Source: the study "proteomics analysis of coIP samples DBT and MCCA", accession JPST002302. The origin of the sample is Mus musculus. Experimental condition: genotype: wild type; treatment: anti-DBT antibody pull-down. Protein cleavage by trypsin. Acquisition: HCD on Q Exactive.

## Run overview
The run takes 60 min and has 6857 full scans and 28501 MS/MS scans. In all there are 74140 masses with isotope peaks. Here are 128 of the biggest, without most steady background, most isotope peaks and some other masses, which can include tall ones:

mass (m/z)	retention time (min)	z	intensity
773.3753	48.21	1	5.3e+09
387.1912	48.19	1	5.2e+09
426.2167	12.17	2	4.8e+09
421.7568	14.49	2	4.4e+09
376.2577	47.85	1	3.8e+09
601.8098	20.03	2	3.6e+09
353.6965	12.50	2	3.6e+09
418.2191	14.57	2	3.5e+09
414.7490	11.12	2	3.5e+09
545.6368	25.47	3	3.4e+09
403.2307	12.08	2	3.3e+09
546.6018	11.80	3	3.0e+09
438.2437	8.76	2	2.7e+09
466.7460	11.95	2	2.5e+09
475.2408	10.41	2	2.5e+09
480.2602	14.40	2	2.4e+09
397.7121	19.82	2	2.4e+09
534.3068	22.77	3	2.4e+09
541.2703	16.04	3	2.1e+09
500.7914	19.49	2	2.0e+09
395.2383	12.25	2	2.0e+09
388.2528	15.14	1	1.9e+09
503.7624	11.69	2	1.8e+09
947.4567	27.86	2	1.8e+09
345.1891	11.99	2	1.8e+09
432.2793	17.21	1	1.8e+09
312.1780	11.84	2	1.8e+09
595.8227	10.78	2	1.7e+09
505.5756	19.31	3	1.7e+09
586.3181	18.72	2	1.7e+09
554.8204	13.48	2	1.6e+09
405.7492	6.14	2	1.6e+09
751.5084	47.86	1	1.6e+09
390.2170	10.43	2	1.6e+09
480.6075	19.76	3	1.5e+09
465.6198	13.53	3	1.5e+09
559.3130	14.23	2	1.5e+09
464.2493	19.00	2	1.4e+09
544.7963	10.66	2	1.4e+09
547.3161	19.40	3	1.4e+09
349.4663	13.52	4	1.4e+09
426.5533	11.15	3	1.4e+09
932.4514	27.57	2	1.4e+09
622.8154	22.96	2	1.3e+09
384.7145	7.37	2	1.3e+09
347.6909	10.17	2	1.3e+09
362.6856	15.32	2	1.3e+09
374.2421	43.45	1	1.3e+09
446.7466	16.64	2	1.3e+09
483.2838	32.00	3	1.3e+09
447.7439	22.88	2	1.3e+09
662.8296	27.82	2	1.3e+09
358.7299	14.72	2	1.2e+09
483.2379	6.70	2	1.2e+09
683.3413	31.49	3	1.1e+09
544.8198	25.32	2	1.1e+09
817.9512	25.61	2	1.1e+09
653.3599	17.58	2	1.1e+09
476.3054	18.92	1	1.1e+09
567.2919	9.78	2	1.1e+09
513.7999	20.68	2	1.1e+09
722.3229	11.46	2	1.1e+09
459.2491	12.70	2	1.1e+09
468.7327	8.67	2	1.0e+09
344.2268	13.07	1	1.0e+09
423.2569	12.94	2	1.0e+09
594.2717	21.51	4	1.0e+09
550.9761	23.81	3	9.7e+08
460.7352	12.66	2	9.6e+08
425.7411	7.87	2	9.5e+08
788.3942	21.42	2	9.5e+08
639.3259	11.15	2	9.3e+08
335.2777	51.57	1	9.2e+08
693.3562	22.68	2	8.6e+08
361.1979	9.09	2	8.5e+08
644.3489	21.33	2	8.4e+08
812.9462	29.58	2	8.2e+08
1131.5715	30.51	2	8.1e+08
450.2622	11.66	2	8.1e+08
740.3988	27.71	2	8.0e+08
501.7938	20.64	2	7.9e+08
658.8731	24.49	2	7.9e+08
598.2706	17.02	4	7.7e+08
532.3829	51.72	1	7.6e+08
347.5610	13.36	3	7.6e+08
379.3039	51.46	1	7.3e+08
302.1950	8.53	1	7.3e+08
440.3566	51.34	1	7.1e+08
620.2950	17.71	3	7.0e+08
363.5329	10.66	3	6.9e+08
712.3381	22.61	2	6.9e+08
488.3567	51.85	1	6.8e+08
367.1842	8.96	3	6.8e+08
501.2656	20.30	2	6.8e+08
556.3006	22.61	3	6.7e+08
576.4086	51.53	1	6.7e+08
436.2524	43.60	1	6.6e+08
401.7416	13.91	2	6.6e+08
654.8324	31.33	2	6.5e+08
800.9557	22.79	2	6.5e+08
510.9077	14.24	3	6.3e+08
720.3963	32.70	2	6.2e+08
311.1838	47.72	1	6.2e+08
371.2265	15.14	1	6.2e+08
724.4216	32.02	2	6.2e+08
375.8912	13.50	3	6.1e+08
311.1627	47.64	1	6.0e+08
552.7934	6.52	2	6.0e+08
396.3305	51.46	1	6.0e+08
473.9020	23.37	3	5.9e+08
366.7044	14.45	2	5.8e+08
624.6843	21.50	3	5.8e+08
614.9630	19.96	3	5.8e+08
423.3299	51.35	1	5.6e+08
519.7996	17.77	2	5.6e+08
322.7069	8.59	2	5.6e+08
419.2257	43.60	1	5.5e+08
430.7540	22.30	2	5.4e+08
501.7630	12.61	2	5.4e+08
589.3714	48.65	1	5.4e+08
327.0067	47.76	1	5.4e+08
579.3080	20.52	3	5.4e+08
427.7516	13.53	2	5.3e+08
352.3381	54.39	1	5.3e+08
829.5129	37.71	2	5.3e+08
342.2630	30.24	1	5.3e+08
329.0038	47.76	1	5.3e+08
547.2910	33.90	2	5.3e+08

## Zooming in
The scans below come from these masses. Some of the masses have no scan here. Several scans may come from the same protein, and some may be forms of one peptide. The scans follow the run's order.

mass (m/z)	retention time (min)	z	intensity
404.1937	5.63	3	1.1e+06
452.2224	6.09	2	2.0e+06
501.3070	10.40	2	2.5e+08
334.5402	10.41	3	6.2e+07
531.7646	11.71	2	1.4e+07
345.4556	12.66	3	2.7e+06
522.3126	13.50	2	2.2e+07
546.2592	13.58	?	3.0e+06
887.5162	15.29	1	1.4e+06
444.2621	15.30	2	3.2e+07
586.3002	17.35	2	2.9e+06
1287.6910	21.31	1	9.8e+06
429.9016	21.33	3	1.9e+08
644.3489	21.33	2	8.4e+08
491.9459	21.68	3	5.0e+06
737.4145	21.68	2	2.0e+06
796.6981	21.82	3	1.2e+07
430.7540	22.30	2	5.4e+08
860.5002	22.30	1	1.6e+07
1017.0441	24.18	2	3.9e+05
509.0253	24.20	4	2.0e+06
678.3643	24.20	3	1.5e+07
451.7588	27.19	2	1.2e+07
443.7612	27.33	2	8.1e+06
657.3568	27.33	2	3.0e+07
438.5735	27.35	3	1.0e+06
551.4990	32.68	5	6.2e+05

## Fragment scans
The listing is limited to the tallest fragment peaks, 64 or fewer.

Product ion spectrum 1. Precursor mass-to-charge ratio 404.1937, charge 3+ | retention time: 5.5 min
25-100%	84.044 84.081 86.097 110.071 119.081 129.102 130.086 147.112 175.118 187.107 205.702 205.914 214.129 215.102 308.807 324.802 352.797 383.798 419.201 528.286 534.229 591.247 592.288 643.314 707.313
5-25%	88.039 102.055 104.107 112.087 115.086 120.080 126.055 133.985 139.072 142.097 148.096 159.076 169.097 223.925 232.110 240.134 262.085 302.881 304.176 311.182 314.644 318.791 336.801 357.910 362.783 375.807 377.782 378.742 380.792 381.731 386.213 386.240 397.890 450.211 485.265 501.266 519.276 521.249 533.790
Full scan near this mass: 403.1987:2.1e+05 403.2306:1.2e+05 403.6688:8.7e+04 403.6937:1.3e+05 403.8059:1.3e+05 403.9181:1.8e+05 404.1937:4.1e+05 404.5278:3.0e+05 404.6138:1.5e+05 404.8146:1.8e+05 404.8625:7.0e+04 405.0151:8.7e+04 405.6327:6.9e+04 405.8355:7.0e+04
Suggested sequence: RFN(deam)DGTDEKK (confidence 90%)
Protein: ATP synthase F(1) complex subunit alpha, mitochondrial (Atp5f1a, Q03265)
Marked peaks:
84.044	imm E-H2O
84.081	imm K-NH3
88.039	imm D
102.055	imm E
112.087	imm R-NH3
120.080	imm F
129.102	y1-H2O+
130.086	y1-NH3+
147.112	y1+
304.176	b2+
386.240	y3-H2O+
419.201	b3+
501.266	y4-H2O+
519.276	y4+
534.229	b4+
591.247	b5+

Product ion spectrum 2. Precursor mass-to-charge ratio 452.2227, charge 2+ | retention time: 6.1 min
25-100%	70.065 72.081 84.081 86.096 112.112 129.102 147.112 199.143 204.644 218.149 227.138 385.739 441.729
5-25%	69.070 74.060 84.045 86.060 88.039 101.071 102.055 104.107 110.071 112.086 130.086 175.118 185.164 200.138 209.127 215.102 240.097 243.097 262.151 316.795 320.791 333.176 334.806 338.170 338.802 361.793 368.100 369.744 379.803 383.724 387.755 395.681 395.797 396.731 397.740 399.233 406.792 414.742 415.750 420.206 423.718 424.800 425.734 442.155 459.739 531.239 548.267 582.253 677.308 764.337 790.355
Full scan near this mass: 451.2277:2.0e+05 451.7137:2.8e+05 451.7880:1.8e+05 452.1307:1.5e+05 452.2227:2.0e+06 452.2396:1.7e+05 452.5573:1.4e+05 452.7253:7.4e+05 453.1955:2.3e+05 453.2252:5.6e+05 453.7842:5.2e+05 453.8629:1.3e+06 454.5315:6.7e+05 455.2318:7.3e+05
Suggested sequence: (+26)-ISEQSDAK (confidence 80%); else anything else (confidence 20%)
Protein: ATP synthase F(1) complex subunit alpha, mitochondrial (Atp5f1a, Q03265), if the peptide is right
Marked peaks:
84.045	imm E-H2O
84.081	imm K-NH3
86.096	imm L/I
88.039	imm D
101.071	imm Q
102.055	imm E
112.112	a1+
129.102	y1-H2O+
130.086	y1-NH3+
147.112	y1+
199.143	a2+
200.138	y2-H2O+
209.127	b2-H2O+
218.149	y2+
227.138	b2+
333.176	y3+
338.170	b3-H2O+
420.206	y4+
531.239	y5-NH3+
548.267	y5+
677.308	y6+
764.337	y7+

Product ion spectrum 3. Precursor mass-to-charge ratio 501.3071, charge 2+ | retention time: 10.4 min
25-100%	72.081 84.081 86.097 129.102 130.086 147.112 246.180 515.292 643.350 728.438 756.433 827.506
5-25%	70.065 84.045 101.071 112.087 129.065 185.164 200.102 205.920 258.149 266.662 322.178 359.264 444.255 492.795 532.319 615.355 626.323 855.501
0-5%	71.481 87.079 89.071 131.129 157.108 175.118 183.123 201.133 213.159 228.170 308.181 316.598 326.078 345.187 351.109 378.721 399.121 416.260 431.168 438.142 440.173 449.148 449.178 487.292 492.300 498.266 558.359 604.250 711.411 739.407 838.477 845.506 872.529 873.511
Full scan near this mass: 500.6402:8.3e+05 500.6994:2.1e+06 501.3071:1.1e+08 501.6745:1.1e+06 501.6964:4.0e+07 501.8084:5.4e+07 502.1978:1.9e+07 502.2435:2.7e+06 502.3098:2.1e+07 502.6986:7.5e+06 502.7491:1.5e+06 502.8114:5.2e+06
Suggested sequence: RSTVAQLVK (confidence 99%)
Protein: ATP synthase F(1) complex subunit alpha, mitochondrial (Atp5f1a, Q03265)
Marked peaks:
72.081	imm V
84.045	imm Q-NH3
84.081	imm K-NH3
86.097	imm L/I
101.071	imm Q
112.087	imm R-NH3
129.102	y1-H2O+
130.086	y1-NH3+
147.112	y1+
185.164	internal LV-CO
200.102	internal AQ
213.159	internal LV
228.170	y2-H2O+
246.180	y2+
258.149	b5++
322.178	b6++
345.187	b3+
359.264	y3+
378.721	b7++
416.260	a4+
444.255	b4+
492.300	prec-H2O++
492.795	prec-NH3++
498.266	b5-NH3+
515.292	b5+
558.359	y5+
615.355	a6+
626.323	b6-NH3+
643.350	b6+
728.438	a7+
739.407	b7-NH3+
756.433	b7+
827.506	a8+
838.477	b8-NH3+
845.506	y8+
855.501	b8+

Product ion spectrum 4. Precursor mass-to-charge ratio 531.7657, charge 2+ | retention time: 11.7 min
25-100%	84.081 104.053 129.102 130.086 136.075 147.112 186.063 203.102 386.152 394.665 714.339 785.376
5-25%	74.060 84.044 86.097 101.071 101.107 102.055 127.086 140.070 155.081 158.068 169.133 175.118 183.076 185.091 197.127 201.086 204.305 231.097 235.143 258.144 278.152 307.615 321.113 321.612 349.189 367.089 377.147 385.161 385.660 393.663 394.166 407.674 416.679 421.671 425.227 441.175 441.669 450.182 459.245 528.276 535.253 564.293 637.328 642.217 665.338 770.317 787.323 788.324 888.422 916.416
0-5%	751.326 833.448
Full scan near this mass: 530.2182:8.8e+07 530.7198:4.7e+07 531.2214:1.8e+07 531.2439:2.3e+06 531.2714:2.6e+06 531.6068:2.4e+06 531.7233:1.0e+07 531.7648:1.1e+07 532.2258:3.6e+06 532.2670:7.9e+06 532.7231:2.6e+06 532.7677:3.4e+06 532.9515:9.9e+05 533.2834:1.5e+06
Suggested sequence: (ac)-RLTDADAMK (confidence 80%); else anything else (confidence 20%)
Protein: ATP synthase F(1) complex subunit alpha, mitochondrial (Atp5f1a, Q03265), if the peptide is right
Marked peaks:
74.060	imm T
84.081	imm K-NH3
86.097	imm L/I
101.107	imm K
104.053	imm M
129.102	y1-H2O+
130.086	y1-NH3+
147.112	y1+
278.152	y2+
349.189	y3+
528.276	b4+
535.253	y5+
714.339	b6+
751.326	y7+
785.376	b7+
888.422	a8+
916.416	b8+

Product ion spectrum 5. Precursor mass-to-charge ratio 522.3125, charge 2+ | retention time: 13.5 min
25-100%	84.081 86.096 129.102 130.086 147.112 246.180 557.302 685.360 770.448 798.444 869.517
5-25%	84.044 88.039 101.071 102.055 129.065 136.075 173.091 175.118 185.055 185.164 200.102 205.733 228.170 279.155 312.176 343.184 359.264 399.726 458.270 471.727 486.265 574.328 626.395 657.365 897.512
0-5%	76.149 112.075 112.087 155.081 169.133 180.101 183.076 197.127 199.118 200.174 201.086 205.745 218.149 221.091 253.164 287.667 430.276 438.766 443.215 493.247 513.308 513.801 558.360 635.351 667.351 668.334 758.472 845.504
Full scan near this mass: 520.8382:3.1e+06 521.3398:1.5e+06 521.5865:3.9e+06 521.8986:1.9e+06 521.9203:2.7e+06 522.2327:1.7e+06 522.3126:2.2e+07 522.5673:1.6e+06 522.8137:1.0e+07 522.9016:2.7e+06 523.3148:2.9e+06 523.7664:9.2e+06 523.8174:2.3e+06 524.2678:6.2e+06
Relative to scan 3, this peptide measures about 42.01 Da heavier. The peaks in common include scan 3's y1+, y2+, y3+, y5+ and y8+. Shifted by that mass, divided by the ion's charge: that scan's b4+ to 486.265, b5+ to 557.302, b5++ to 279.155, b6+ to 685.360, b6++ to 343.184.
Suggested sequence: (ac)-RSTVAQLVK (confidence 65%); else anything else (confidence 35%)
Protein: ATP synthase F(1) complex subunit alpha, mitochondrial (Atp5f1a, Q03265), if the peptide is right
Marked peaks:
84.044	imm Q-NH3
84.081	imm K-NH3
86.096	imm L/I
101.071	imm Q
112.087	imm R-NH3
129.102	y1-H2O+
130.086	y1-NH3+
147.112	y1+
199.118	b1+
200.102	internal AQ
228.170	y2-H2O+
246.180	y2+
279.155	b5++
343.184	b6++
359.264	y3+
399.726	b7++
458.270	a4+
486.265	b4+
513.308	prec-H2O++
513.801	prec-NH3++
557.302	b5+
558.360	y5+
657.365	a6+
667.351	b6-H2O+
668.334	b6-NH3+
685.360	b6+
758.472	y7+
770.448	a7+
798.444	b7+
845.504	y8+
869.517	a8+
897.512	b8+

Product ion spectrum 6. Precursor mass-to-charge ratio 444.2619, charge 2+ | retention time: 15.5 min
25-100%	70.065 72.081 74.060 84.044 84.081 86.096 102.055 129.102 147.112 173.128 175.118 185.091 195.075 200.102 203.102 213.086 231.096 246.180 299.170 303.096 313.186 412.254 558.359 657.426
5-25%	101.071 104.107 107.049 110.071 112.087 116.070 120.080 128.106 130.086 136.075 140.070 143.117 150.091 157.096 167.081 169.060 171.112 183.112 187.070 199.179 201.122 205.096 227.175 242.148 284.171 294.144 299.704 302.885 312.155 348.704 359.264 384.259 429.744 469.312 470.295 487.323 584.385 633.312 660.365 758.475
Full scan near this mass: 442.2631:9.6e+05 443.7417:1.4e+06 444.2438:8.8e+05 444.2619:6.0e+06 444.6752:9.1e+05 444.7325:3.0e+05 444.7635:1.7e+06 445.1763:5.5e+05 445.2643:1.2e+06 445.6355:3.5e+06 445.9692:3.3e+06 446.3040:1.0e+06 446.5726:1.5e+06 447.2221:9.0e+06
Compared with scan 3, the neutral mass is about 114.09 Da lighter. Recurring here: scan 3's y1+, y2+, y3+ and y5+. Shifted by that mass: that scan's b3+ to 231.096 (b2+ here).
Suggested sequence: (ac)-STVAQLVK (confidence 85%); else anything else (confidence 15%)
Protein: ATP synthase F(1) complex subunit alpha, mitochondrial (Atp5f1a, Q03265)
Marked peaks:
72.081	imm V
74.060	imm T
84.044	imm Q-NH3
84.081	imm K-NH3
86.096	imm L/I
101.071	imm Q
102.055	a1+
129.102	y1-H2O+
130.086	y1-NH3+
143.117	internal VA-CO
147.112	y1+
171.112	internal VA
173.128	internal TV-CO
183.112	internal TV-H2O
200.102	internal AQ
201.122	internal TV
203.102	a2+
213.086	b2-H2O+
231.096	b2+
242.148	internal QL
246.180	y2+
299.170	internal VAQ
312.155	b3-H2O+
313.186	internal AQL
359.264	y3+
412.254	internal VAQL
469.312	y4-H2O+
470.295	y4-NH3+
487.323	y4+
558.359	y5+
657.426	y6+
758.475	y7+

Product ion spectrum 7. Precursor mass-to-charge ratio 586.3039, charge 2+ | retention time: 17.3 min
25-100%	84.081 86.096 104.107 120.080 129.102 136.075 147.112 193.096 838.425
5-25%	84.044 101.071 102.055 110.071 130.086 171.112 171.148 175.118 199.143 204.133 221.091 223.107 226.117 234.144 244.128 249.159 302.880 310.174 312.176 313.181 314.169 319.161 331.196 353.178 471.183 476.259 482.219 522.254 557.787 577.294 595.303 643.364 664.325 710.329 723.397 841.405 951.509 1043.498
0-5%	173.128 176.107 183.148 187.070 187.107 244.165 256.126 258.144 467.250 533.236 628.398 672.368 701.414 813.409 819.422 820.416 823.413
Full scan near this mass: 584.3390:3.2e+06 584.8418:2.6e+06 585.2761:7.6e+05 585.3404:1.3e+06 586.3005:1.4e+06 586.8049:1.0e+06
Suggested sequence: GYLDKLEPSK + a sodium ion in place of a proton (+21.982 Da) (site open) (confidence 90%)
Protein: ATP synthase F(1) complex subunit alpha, mitochondrial (Atp5f1a, Q03265)
Marked peaks:
84.081	imm K-NH3
86.096	imm L/I
129.102	y1-H2O+
130.086	y1-NH3+
136.075	imm Y
147.112	y1+
193.096	a2+
221.091	b2+
234.144	y2+
244.128	internal DK
314.169	y3-NH3+
331.196	y3+
467.250	y8-H2O++
476.259	y8++
482.219	y4+
557.787	y9++
577.294	b5+
595.303	y5+
672.368	b6-H2O+
723.397	y6+
813.409	a7+
820.416	y7-H2O+
838.425	y7+
841.405	b7+
951.509	y8+

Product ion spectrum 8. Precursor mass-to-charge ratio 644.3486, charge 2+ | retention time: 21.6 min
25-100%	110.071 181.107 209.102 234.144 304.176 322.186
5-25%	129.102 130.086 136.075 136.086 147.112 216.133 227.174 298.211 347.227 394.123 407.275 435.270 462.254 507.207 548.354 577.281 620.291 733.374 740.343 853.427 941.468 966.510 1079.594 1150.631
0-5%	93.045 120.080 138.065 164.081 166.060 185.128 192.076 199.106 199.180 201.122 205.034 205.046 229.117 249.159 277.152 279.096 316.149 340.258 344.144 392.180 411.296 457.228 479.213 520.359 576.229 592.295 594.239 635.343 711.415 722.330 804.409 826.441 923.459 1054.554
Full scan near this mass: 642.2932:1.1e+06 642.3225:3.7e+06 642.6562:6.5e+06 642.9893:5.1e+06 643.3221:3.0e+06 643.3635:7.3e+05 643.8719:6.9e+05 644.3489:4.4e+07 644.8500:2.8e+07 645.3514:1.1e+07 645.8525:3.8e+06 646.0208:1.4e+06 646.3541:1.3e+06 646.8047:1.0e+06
Suggested sequence: HALIIYDDLSK (confidence 99%)
Protein: ATP synthase F(1) complex subunit alpha, mitochondrial (Atp5f1a, Q03265)
Marked peaks:
110.071	imm H
129.102	y1-H2O+
130.086	y1-NH3+
136.075	imm Y
147.112	y1+
181.107	a2+
185.128	internal AL
199.180	internal LI-CO
201.122	internal LS
209.102	b2+
216.133	y2-H2O+
227.174	internal LI
229.117	internal DL
234.144	y2+
249.159	internal IY-CO
277.152	internal IY
279.096	internal YD
298.211	internal ALI
304.176	b3-H2O+
316.149	internal DLS
322.186	b3+
340.258	internal LII
344.144	internal DDL
347.227	y3+
392.180	internal IYD
394.123	internal YDD
407.275	a4+
411.296	internal ALII
435.270	b4+
462.254	y4+
507.207	internal IYDD
520.359	a5+
548.354	b5+
577.281	y5+
635.343	prec-H2O++
711.415	b6+
722.330	y6-H2O+
740.343	y6+
826.441	b7+
853.427	y7+
923.459	b8-H2O+
941.468	b8+
966.510	y8+
1054.554	b9+
1079.594	y9+
1150.631	y10+

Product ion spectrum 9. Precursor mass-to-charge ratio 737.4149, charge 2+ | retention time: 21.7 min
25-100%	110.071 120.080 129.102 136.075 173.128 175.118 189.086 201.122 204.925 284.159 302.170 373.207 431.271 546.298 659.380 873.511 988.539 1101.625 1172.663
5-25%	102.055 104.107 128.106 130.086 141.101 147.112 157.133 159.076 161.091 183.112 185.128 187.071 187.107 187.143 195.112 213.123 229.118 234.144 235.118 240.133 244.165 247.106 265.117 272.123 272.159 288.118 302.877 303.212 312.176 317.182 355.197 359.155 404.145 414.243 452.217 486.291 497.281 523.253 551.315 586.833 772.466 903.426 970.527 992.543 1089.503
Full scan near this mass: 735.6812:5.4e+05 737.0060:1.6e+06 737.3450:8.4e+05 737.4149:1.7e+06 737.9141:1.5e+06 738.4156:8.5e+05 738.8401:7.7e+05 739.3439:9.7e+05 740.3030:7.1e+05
Suggested sequence: TSIAIDTIIN(deam)QKR (confidence 98%)
Protein: ATP synthase F(1) complex subunit alpha, mitochondrial (Atp5f1a, Q03265)
Marked peaks:
157.133	internal IA-CO
161.091	a2+
173.128	internal SI-CO
175.118	y1+
183.112	internal SI-H2O
185.128	internal IA
189.086	b2+
201.122	internal SI
229.118	internal ID
272.159	internal SIA
284.159	b3-H2O+
302.170	b3+
303.212	y2+
355.197	b4-H2O+
373.207	b4+
414.243	y3-NH3+
431.271	y3+
486.291	b5+
546.298	y4+
551.315	y9++
586.833	y10++
659.380	y5+
772.466	y6+
873.511	y7+
970.527	y8-H2O+
988.539	y8+
1101.625	y9+
1172.663	y10+

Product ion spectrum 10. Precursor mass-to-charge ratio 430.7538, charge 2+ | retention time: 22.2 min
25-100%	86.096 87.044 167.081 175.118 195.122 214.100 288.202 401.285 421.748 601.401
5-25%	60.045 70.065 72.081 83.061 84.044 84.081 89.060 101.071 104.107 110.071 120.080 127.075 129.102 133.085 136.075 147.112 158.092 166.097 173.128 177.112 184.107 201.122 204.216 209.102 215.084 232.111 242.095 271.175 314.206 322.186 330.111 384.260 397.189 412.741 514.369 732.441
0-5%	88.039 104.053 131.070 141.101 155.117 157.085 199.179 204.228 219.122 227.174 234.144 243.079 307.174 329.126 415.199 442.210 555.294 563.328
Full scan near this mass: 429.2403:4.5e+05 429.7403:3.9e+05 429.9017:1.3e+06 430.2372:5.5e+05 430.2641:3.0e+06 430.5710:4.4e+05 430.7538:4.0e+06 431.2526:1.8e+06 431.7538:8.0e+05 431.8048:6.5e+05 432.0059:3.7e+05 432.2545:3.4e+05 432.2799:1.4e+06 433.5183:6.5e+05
Suggested sequence: QMSLLLR (confidence 99%)
Protein: ATP synthase F(1) complex subunit alpha, mitochondrial (Atp5f1a, Q03265)
Marked peaks:
60.045	imm S
84.044	imm Q-NH3
86.096	imm L/I
101.071	a1+
104.053	imm M
158.092	y1-NH3+
173.128	internal SL-CO
175.118	y1+
199.179	internal LL-CO
201.122	internal SL
227.174	internal LL
232.111	a2+
242.095	b2-H2O+
243.079	b2-NH3+
271.175	y2-NH3+
288.202	y2+
314.206	internal SLL
329.126	b3-H2O+
330.111	b3-NH3+
384.260	y3-NH3+
401.285	y3+
421.748	prec-H2O++
442.210	b4-H2O+
514.369	y4+
555.294	b5-H2O+
601.401	y5+
732.441	y6+

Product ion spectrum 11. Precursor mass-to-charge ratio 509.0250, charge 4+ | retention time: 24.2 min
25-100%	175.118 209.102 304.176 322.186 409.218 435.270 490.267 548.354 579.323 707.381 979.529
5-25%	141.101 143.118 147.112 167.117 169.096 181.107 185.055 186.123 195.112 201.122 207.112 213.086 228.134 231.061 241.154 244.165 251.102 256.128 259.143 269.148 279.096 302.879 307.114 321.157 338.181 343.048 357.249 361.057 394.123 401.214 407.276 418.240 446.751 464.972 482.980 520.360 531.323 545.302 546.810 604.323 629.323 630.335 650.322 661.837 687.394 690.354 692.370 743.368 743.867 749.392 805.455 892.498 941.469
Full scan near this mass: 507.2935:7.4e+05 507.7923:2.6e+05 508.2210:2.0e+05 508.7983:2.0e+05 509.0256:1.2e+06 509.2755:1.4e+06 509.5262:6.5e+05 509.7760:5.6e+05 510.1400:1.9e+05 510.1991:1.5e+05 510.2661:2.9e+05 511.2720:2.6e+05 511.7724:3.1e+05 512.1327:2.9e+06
Compared with scan 8, this peptide measures about 745.39 Da heavier. The peaks in common include that scan's b2+, b3+, b4+, b5+ and b8+. Moved by the same mass: scan 8's y1+ to 892.498 (y7+ here), y2+ to 979.529 (y8+ here).
Suggested sequence: HALIIYDDLSK(cam)QAVAYR (confidence 90%)
Protein: ATP synthase F(1) complex subunit alpha, mitochondrial (Atp5f1a, Q03265)
Marked peaks:
175.118	y1+
181.107	a2+
201.122	internal LS
209.102	b2+
231.061	internal DD
251.102	internal YD-CO
279.096	internal YD
304.176	b3-H2O+
321.157	y2-NH3+
322.186	b3+
338.181	y2+
394.123	internal YDD
401.214	internal SK(cam)Q
407.276	a4+
409.218	y3+
435.270	b4+
446.751	y7++
490.267	y8++
520.360	a5+
546.810	y9++
548.354	b5+
579.323	y5+
604.323	y10++
661.837	y11++
690.354	y6-NH3+
707.381	y6+
743.368	y12++
743.867	y12++ isotope
892.498	y7+
941.469	b8+
979.529	y8+

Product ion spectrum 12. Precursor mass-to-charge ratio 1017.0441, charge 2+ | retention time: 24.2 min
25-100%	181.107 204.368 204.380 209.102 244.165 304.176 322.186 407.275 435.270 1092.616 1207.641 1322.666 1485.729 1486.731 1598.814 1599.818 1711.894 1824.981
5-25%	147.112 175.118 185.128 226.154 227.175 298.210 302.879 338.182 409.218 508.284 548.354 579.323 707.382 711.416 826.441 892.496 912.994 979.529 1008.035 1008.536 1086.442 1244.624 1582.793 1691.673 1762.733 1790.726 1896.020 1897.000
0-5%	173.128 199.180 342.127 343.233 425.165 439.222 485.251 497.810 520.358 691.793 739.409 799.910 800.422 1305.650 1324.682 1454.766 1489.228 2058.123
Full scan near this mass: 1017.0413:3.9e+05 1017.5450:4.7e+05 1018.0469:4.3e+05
The same neutral mass as scan 11, in a different charge state and at about the same time. Shared peaks include that scan's b5+, y1+, y2+, y3+, y5+, y6+, y7+ and y8+.
Suggested sequence: HALIIYDDLSK(cam)QAVAYR (confidence 90%)
Protein: ATP synthase F(1) complex subunit alpha, mitochondrial (Atp5f1a, Q03265)
Marked peaks:
175.118	y1+
181.107	a2+
185.128	internal AL
199.180	internal LI-CO
209.102	b2+
227.175	internal LI
298.210	internal ALI
304.176	b3-H2O+
322.186	b3+
338.182	y2+
407.275	a4+
409.218	y3+
435.270	b4+
508.284	y4+
520.358	a5+
548.354	b5+
579.323	y5+
707.382	y6+
711.416	b6+
799.910	y13++
826.441	b7+
892.496	y7+
912.994	y15++
979.529	y8+
1008.035	prec-H2O++
1008.536	prec-NH3++
1092.616	y9+
1207.641	y10+
1305.650	y11-NH3+
1322.666	y11+
1454.766	b12+
1485.729	y12+
1486.731	y12+ isotope
1598.814	y13+
1599.818	y13+ isotope
1711.894	y14+
1824.981	y15+
1896.020	y16+

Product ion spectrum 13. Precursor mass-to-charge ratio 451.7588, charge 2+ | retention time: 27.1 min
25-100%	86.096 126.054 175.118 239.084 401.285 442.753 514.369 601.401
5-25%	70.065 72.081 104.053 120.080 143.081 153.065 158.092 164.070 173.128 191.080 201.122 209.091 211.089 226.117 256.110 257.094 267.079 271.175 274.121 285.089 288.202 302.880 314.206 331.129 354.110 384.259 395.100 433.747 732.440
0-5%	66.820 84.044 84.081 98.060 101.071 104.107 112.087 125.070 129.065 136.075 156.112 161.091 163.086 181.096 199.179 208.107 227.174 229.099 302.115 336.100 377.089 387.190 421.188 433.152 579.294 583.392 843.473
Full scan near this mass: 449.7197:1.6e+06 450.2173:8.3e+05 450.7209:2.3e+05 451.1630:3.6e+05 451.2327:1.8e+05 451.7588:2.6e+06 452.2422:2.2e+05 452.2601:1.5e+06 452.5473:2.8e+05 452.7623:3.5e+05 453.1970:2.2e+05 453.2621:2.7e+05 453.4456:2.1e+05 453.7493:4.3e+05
Compared with scan 10, this peptide measures about 42.01 Da heavier. Recurring here: that scan's y1+, y2+, y3+, y4+, y5+ and y6+.
Suggested sequence: (ac)-QMSLLLR (confidence 85%); else anything else (confidence 15%)
Protein: ATP synthase F(1) complex subunit alpha, mitochondrial (Atp5f1a, Q03265)
Marked peaks:
84.044	imm Q-NH3
86.096	imm L/I
101.071	imm Q
104.053	imm M
112.087	imm R-NH3
143.081	a1+
158.092	y1-NH3+
173.128	internal SL-CO
175.118	y1+
199.179	internal LL-CO
201.122	internal SL
227.174	internal LL
271.175	y2-NH3+
274.121	a2+
285.089	b2-NH3+
288.202	y2+
302.115	b2+
314.206	internal SLL
384.259	y3-NH3+
401.285	y3+
442.753	prec-H2O++
514.369	y4+
583.392	y5-H2O+
601.401	y5+
732.440	y6+

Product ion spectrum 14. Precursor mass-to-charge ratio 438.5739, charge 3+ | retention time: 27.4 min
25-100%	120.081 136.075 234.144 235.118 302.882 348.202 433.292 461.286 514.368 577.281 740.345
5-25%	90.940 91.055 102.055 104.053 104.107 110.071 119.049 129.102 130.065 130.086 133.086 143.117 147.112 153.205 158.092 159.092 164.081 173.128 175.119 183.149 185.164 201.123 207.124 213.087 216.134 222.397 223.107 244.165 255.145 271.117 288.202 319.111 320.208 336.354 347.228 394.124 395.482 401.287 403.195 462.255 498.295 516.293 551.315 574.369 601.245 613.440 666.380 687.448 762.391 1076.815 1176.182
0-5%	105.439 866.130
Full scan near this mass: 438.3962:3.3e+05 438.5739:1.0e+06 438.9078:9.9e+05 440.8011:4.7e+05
Against scan 8, the neutral mass is about 26.02 Da heavier. The peaks in common include that scan's y1+, y2+, y3+, y4+, y5+ and y6+. Shifted by that mass: scan 8's b2+ to 235.118, b3+ to 348.202, b4+ to 461.286, b5+ to 574.369.
Suggested sequence: (+26)-HALIIYDDLSK (confidence 85%); else anything else (confidence 15%)
Protein: ATP synthase F(1) complex subunit alpha, mitochondrial (Atp5f1a, Q03265)
Marked peaks:
110.071	imm H
129.102	y1-H2O+
130.086	y1-NH3+
136.075	imm Y
147.112	y1+
164.081	b1+
173.128	internal LS-CO
201.123	internal LS
207.124	a2+
216.134	y2-H2O+
234.144	y2+
235.118	b2+
320.208	a3+
347.228	y3+
348.202	b3+
394.124	internal YDD
433.292	a4+
461.286	b4+
462.255	y4+
574.369	b5+
577.281	y5+
740.345	y6+

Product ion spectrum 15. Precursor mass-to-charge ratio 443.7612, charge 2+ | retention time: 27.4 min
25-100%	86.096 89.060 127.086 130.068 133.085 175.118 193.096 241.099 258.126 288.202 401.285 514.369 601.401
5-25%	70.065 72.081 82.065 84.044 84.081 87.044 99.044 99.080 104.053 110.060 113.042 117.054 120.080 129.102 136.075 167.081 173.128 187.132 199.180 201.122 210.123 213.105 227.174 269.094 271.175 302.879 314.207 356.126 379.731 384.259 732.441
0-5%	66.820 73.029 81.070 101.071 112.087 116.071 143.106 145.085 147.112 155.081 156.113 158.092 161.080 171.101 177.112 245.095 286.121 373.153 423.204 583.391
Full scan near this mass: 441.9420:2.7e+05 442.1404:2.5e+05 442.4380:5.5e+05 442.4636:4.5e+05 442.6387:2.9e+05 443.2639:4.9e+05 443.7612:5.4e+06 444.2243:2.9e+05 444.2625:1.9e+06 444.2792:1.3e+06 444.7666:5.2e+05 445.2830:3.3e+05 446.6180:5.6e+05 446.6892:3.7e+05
Relative to scan 10, this peptide measures about 26.01 Da heavier. Recurring here: that scan's y1+, y2+, y3+, y4+, y5+ and y6+.
Suggested sequence: (+26)-QMSLLLR (confidence 85%); else anything else (confidence 15%)
Protein: ATP synthase F(1) complex subunit alpha, mitochondrial (Atp5f1a, Q03265)
Marked peaks:
84.044	imm Q-NH3
86.096	imm L/I
101.071	imm Q
104.053	imm M
112.087	imm R-NH3
127.086	a1+
155.081	b1+
158.092	y1-NH3+
173.128	internal SL-CO
175.118	y1+
199.180	internal LL-CO
201.122	internal SL
227.174	internal LL
258.126	a2+
269.094	b2-NH3+
271.175	y2-NH3+
286.121	b2+
288.202	y2+
314.207	internal SLL
356.126	b3-NH3+
373.153	b3+
384.259	y3-NH3+
401.285	y3+
514.369	y4+
583.391	y5-H2O+
601.401	y5+
732.441	y6+

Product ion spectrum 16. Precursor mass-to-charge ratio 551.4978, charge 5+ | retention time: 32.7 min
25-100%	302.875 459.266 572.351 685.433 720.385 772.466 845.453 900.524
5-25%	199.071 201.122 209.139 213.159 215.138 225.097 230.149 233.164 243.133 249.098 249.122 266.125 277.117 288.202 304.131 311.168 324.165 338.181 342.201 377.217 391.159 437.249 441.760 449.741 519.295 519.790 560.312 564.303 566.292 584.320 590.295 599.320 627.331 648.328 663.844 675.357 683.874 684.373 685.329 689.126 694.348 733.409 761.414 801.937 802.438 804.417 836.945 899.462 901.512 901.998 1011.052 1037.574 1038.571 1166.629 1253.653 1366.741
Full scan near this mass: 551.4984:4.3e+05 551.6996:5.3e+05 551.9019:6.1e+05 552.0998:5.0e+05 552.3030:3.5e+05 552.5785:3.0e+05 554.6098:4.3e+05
Suggested sequence: ITKFENAFLSHVISQ(deam)HQSLLGNIR (confidence 65%); else ITKFENAFLSHVISQHQ(deam)SLLGNIR (confidence 35%)
The fragments leave the site open.
Protein: ATP synthase F(1) complex subunit alpha, mitochondrial (Atp5f1a, Q03265)
Marked peaks, assuming the first:
201.122	internal LS
213.159	internal VI
215.138	b2+
225.097	internal SH
230.149	internal TK
249.122	internal FE-CO
266.125	internal HQ
277.117	internal FE
288.202	y2+
324.165	internal SHV
338.181	internal LSH
377.217	internal TKF
391.159	internal FEN
437.249	internal LSHV
441.760	y8-H2O++
459.266	y4+
519.295	y9++
572.351	y5+
627.331	y11++
675.357	y12-NH3++
683.874	y12++
684.373	y12++ isotope
685.433	y6+
689.126	prec++++
733.409	y13++
772.466	y7+
801.937	y14++
802.438	y14++ isotope
804.417	b7+
836.945	y15-NH3++
845.453	y15++
900.524	y8+
901.998	y16++
1011.052	y18++
1037.574	y9+
1166.629	y10+
1253.653	y11+
1366.741	y12+

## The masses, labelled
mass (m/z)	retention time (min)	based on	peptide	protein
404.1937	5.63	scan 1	RFN(deam)DGTDEKK	Atp5f1a
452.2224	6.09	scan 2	(+26)-ISEQSDAK (uncertain)	Atp5f1a, if the peptide is right
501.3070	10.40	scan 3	RSTVAQLVK	Atp5f1a
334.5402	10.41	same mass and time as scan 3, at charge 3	RSTVAQLVK	Atp5f1a
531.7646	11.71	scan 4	(ac)-RLTDADAMK (uncertain)	Atp5f1a, if the peptide is right
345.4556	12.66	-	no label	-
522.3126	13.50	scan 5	(ac)-RSTVAQLVK (uncertain)	Atp5f1a, if the peptide is right
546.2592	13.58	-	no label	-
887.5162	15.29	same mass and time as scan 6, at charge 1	(ac)-STVAQLVK	Atp5f1a
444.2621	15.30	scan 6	(ac)-STVAQLVK	Atp5f1a
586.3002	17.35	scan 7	GYLDKLEPSK and a sodium ion in place of a proton (+21.982 Da), position not fixed by the fragments	Atp5f1a
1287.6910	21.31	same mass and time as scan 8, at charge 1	HALIIYDDLSK	Atp5f1a
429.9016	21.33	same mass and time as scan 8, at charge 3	HALIIYDDLSK	Atp5f1a
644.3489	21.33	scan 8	HALIIYDDLSK	Atp5f1a
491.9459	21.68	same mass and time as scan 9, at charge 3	TSIAIDTIIN(deam)QKR	Atp5f1a
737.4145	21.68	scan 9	TSIAIDTIIN(deam)QKR	Atp5f1a
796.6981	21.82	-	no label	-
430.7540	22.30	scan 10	QMSLLLR	Atp5f1a
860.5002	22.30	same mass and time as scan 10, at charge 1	QMSLLLR	Atp5f1a
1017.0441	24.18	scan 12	HALIIYDDLSK(cam)QAVAYR	Atp5f1a
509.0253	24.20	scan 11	HALIIYDDLSK(cam)QAVAYR	Atp5f1a
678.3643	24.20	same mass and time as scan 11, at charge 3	HALIIYDDLSK(cam)QAVAYR	Atp5f1a
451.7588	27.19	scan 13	(ac)-QMSLLLR	Atp5f1a
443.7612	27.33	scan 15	(+26)-QMSLLLR	Atp5f1a
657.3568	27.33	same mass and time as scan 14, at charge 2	(+26)-HALIIYDDLSK	Atp5f1a
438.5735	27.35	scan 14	(+26)-HALIIYDDLSK	Atp5f1a
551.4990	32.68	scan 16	ITKFENAFLSHVISQ(deam)HQSLLGNIR (site uncertain)	Atp5f1a

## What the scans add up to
- Scans 1, 3, 6, 7, 8, 9, 10, 11, 12, 13, 14, 15 and 16: 9 peptides of ATP synthase F(1) complex subunit alpha, mitochondrial (Atp5f1a, Q03265). These scans cover residues 219-240, 253-261, 306-329 and 494-527 of its 553 residues. Scans 2, 4 and 5 may belong here too.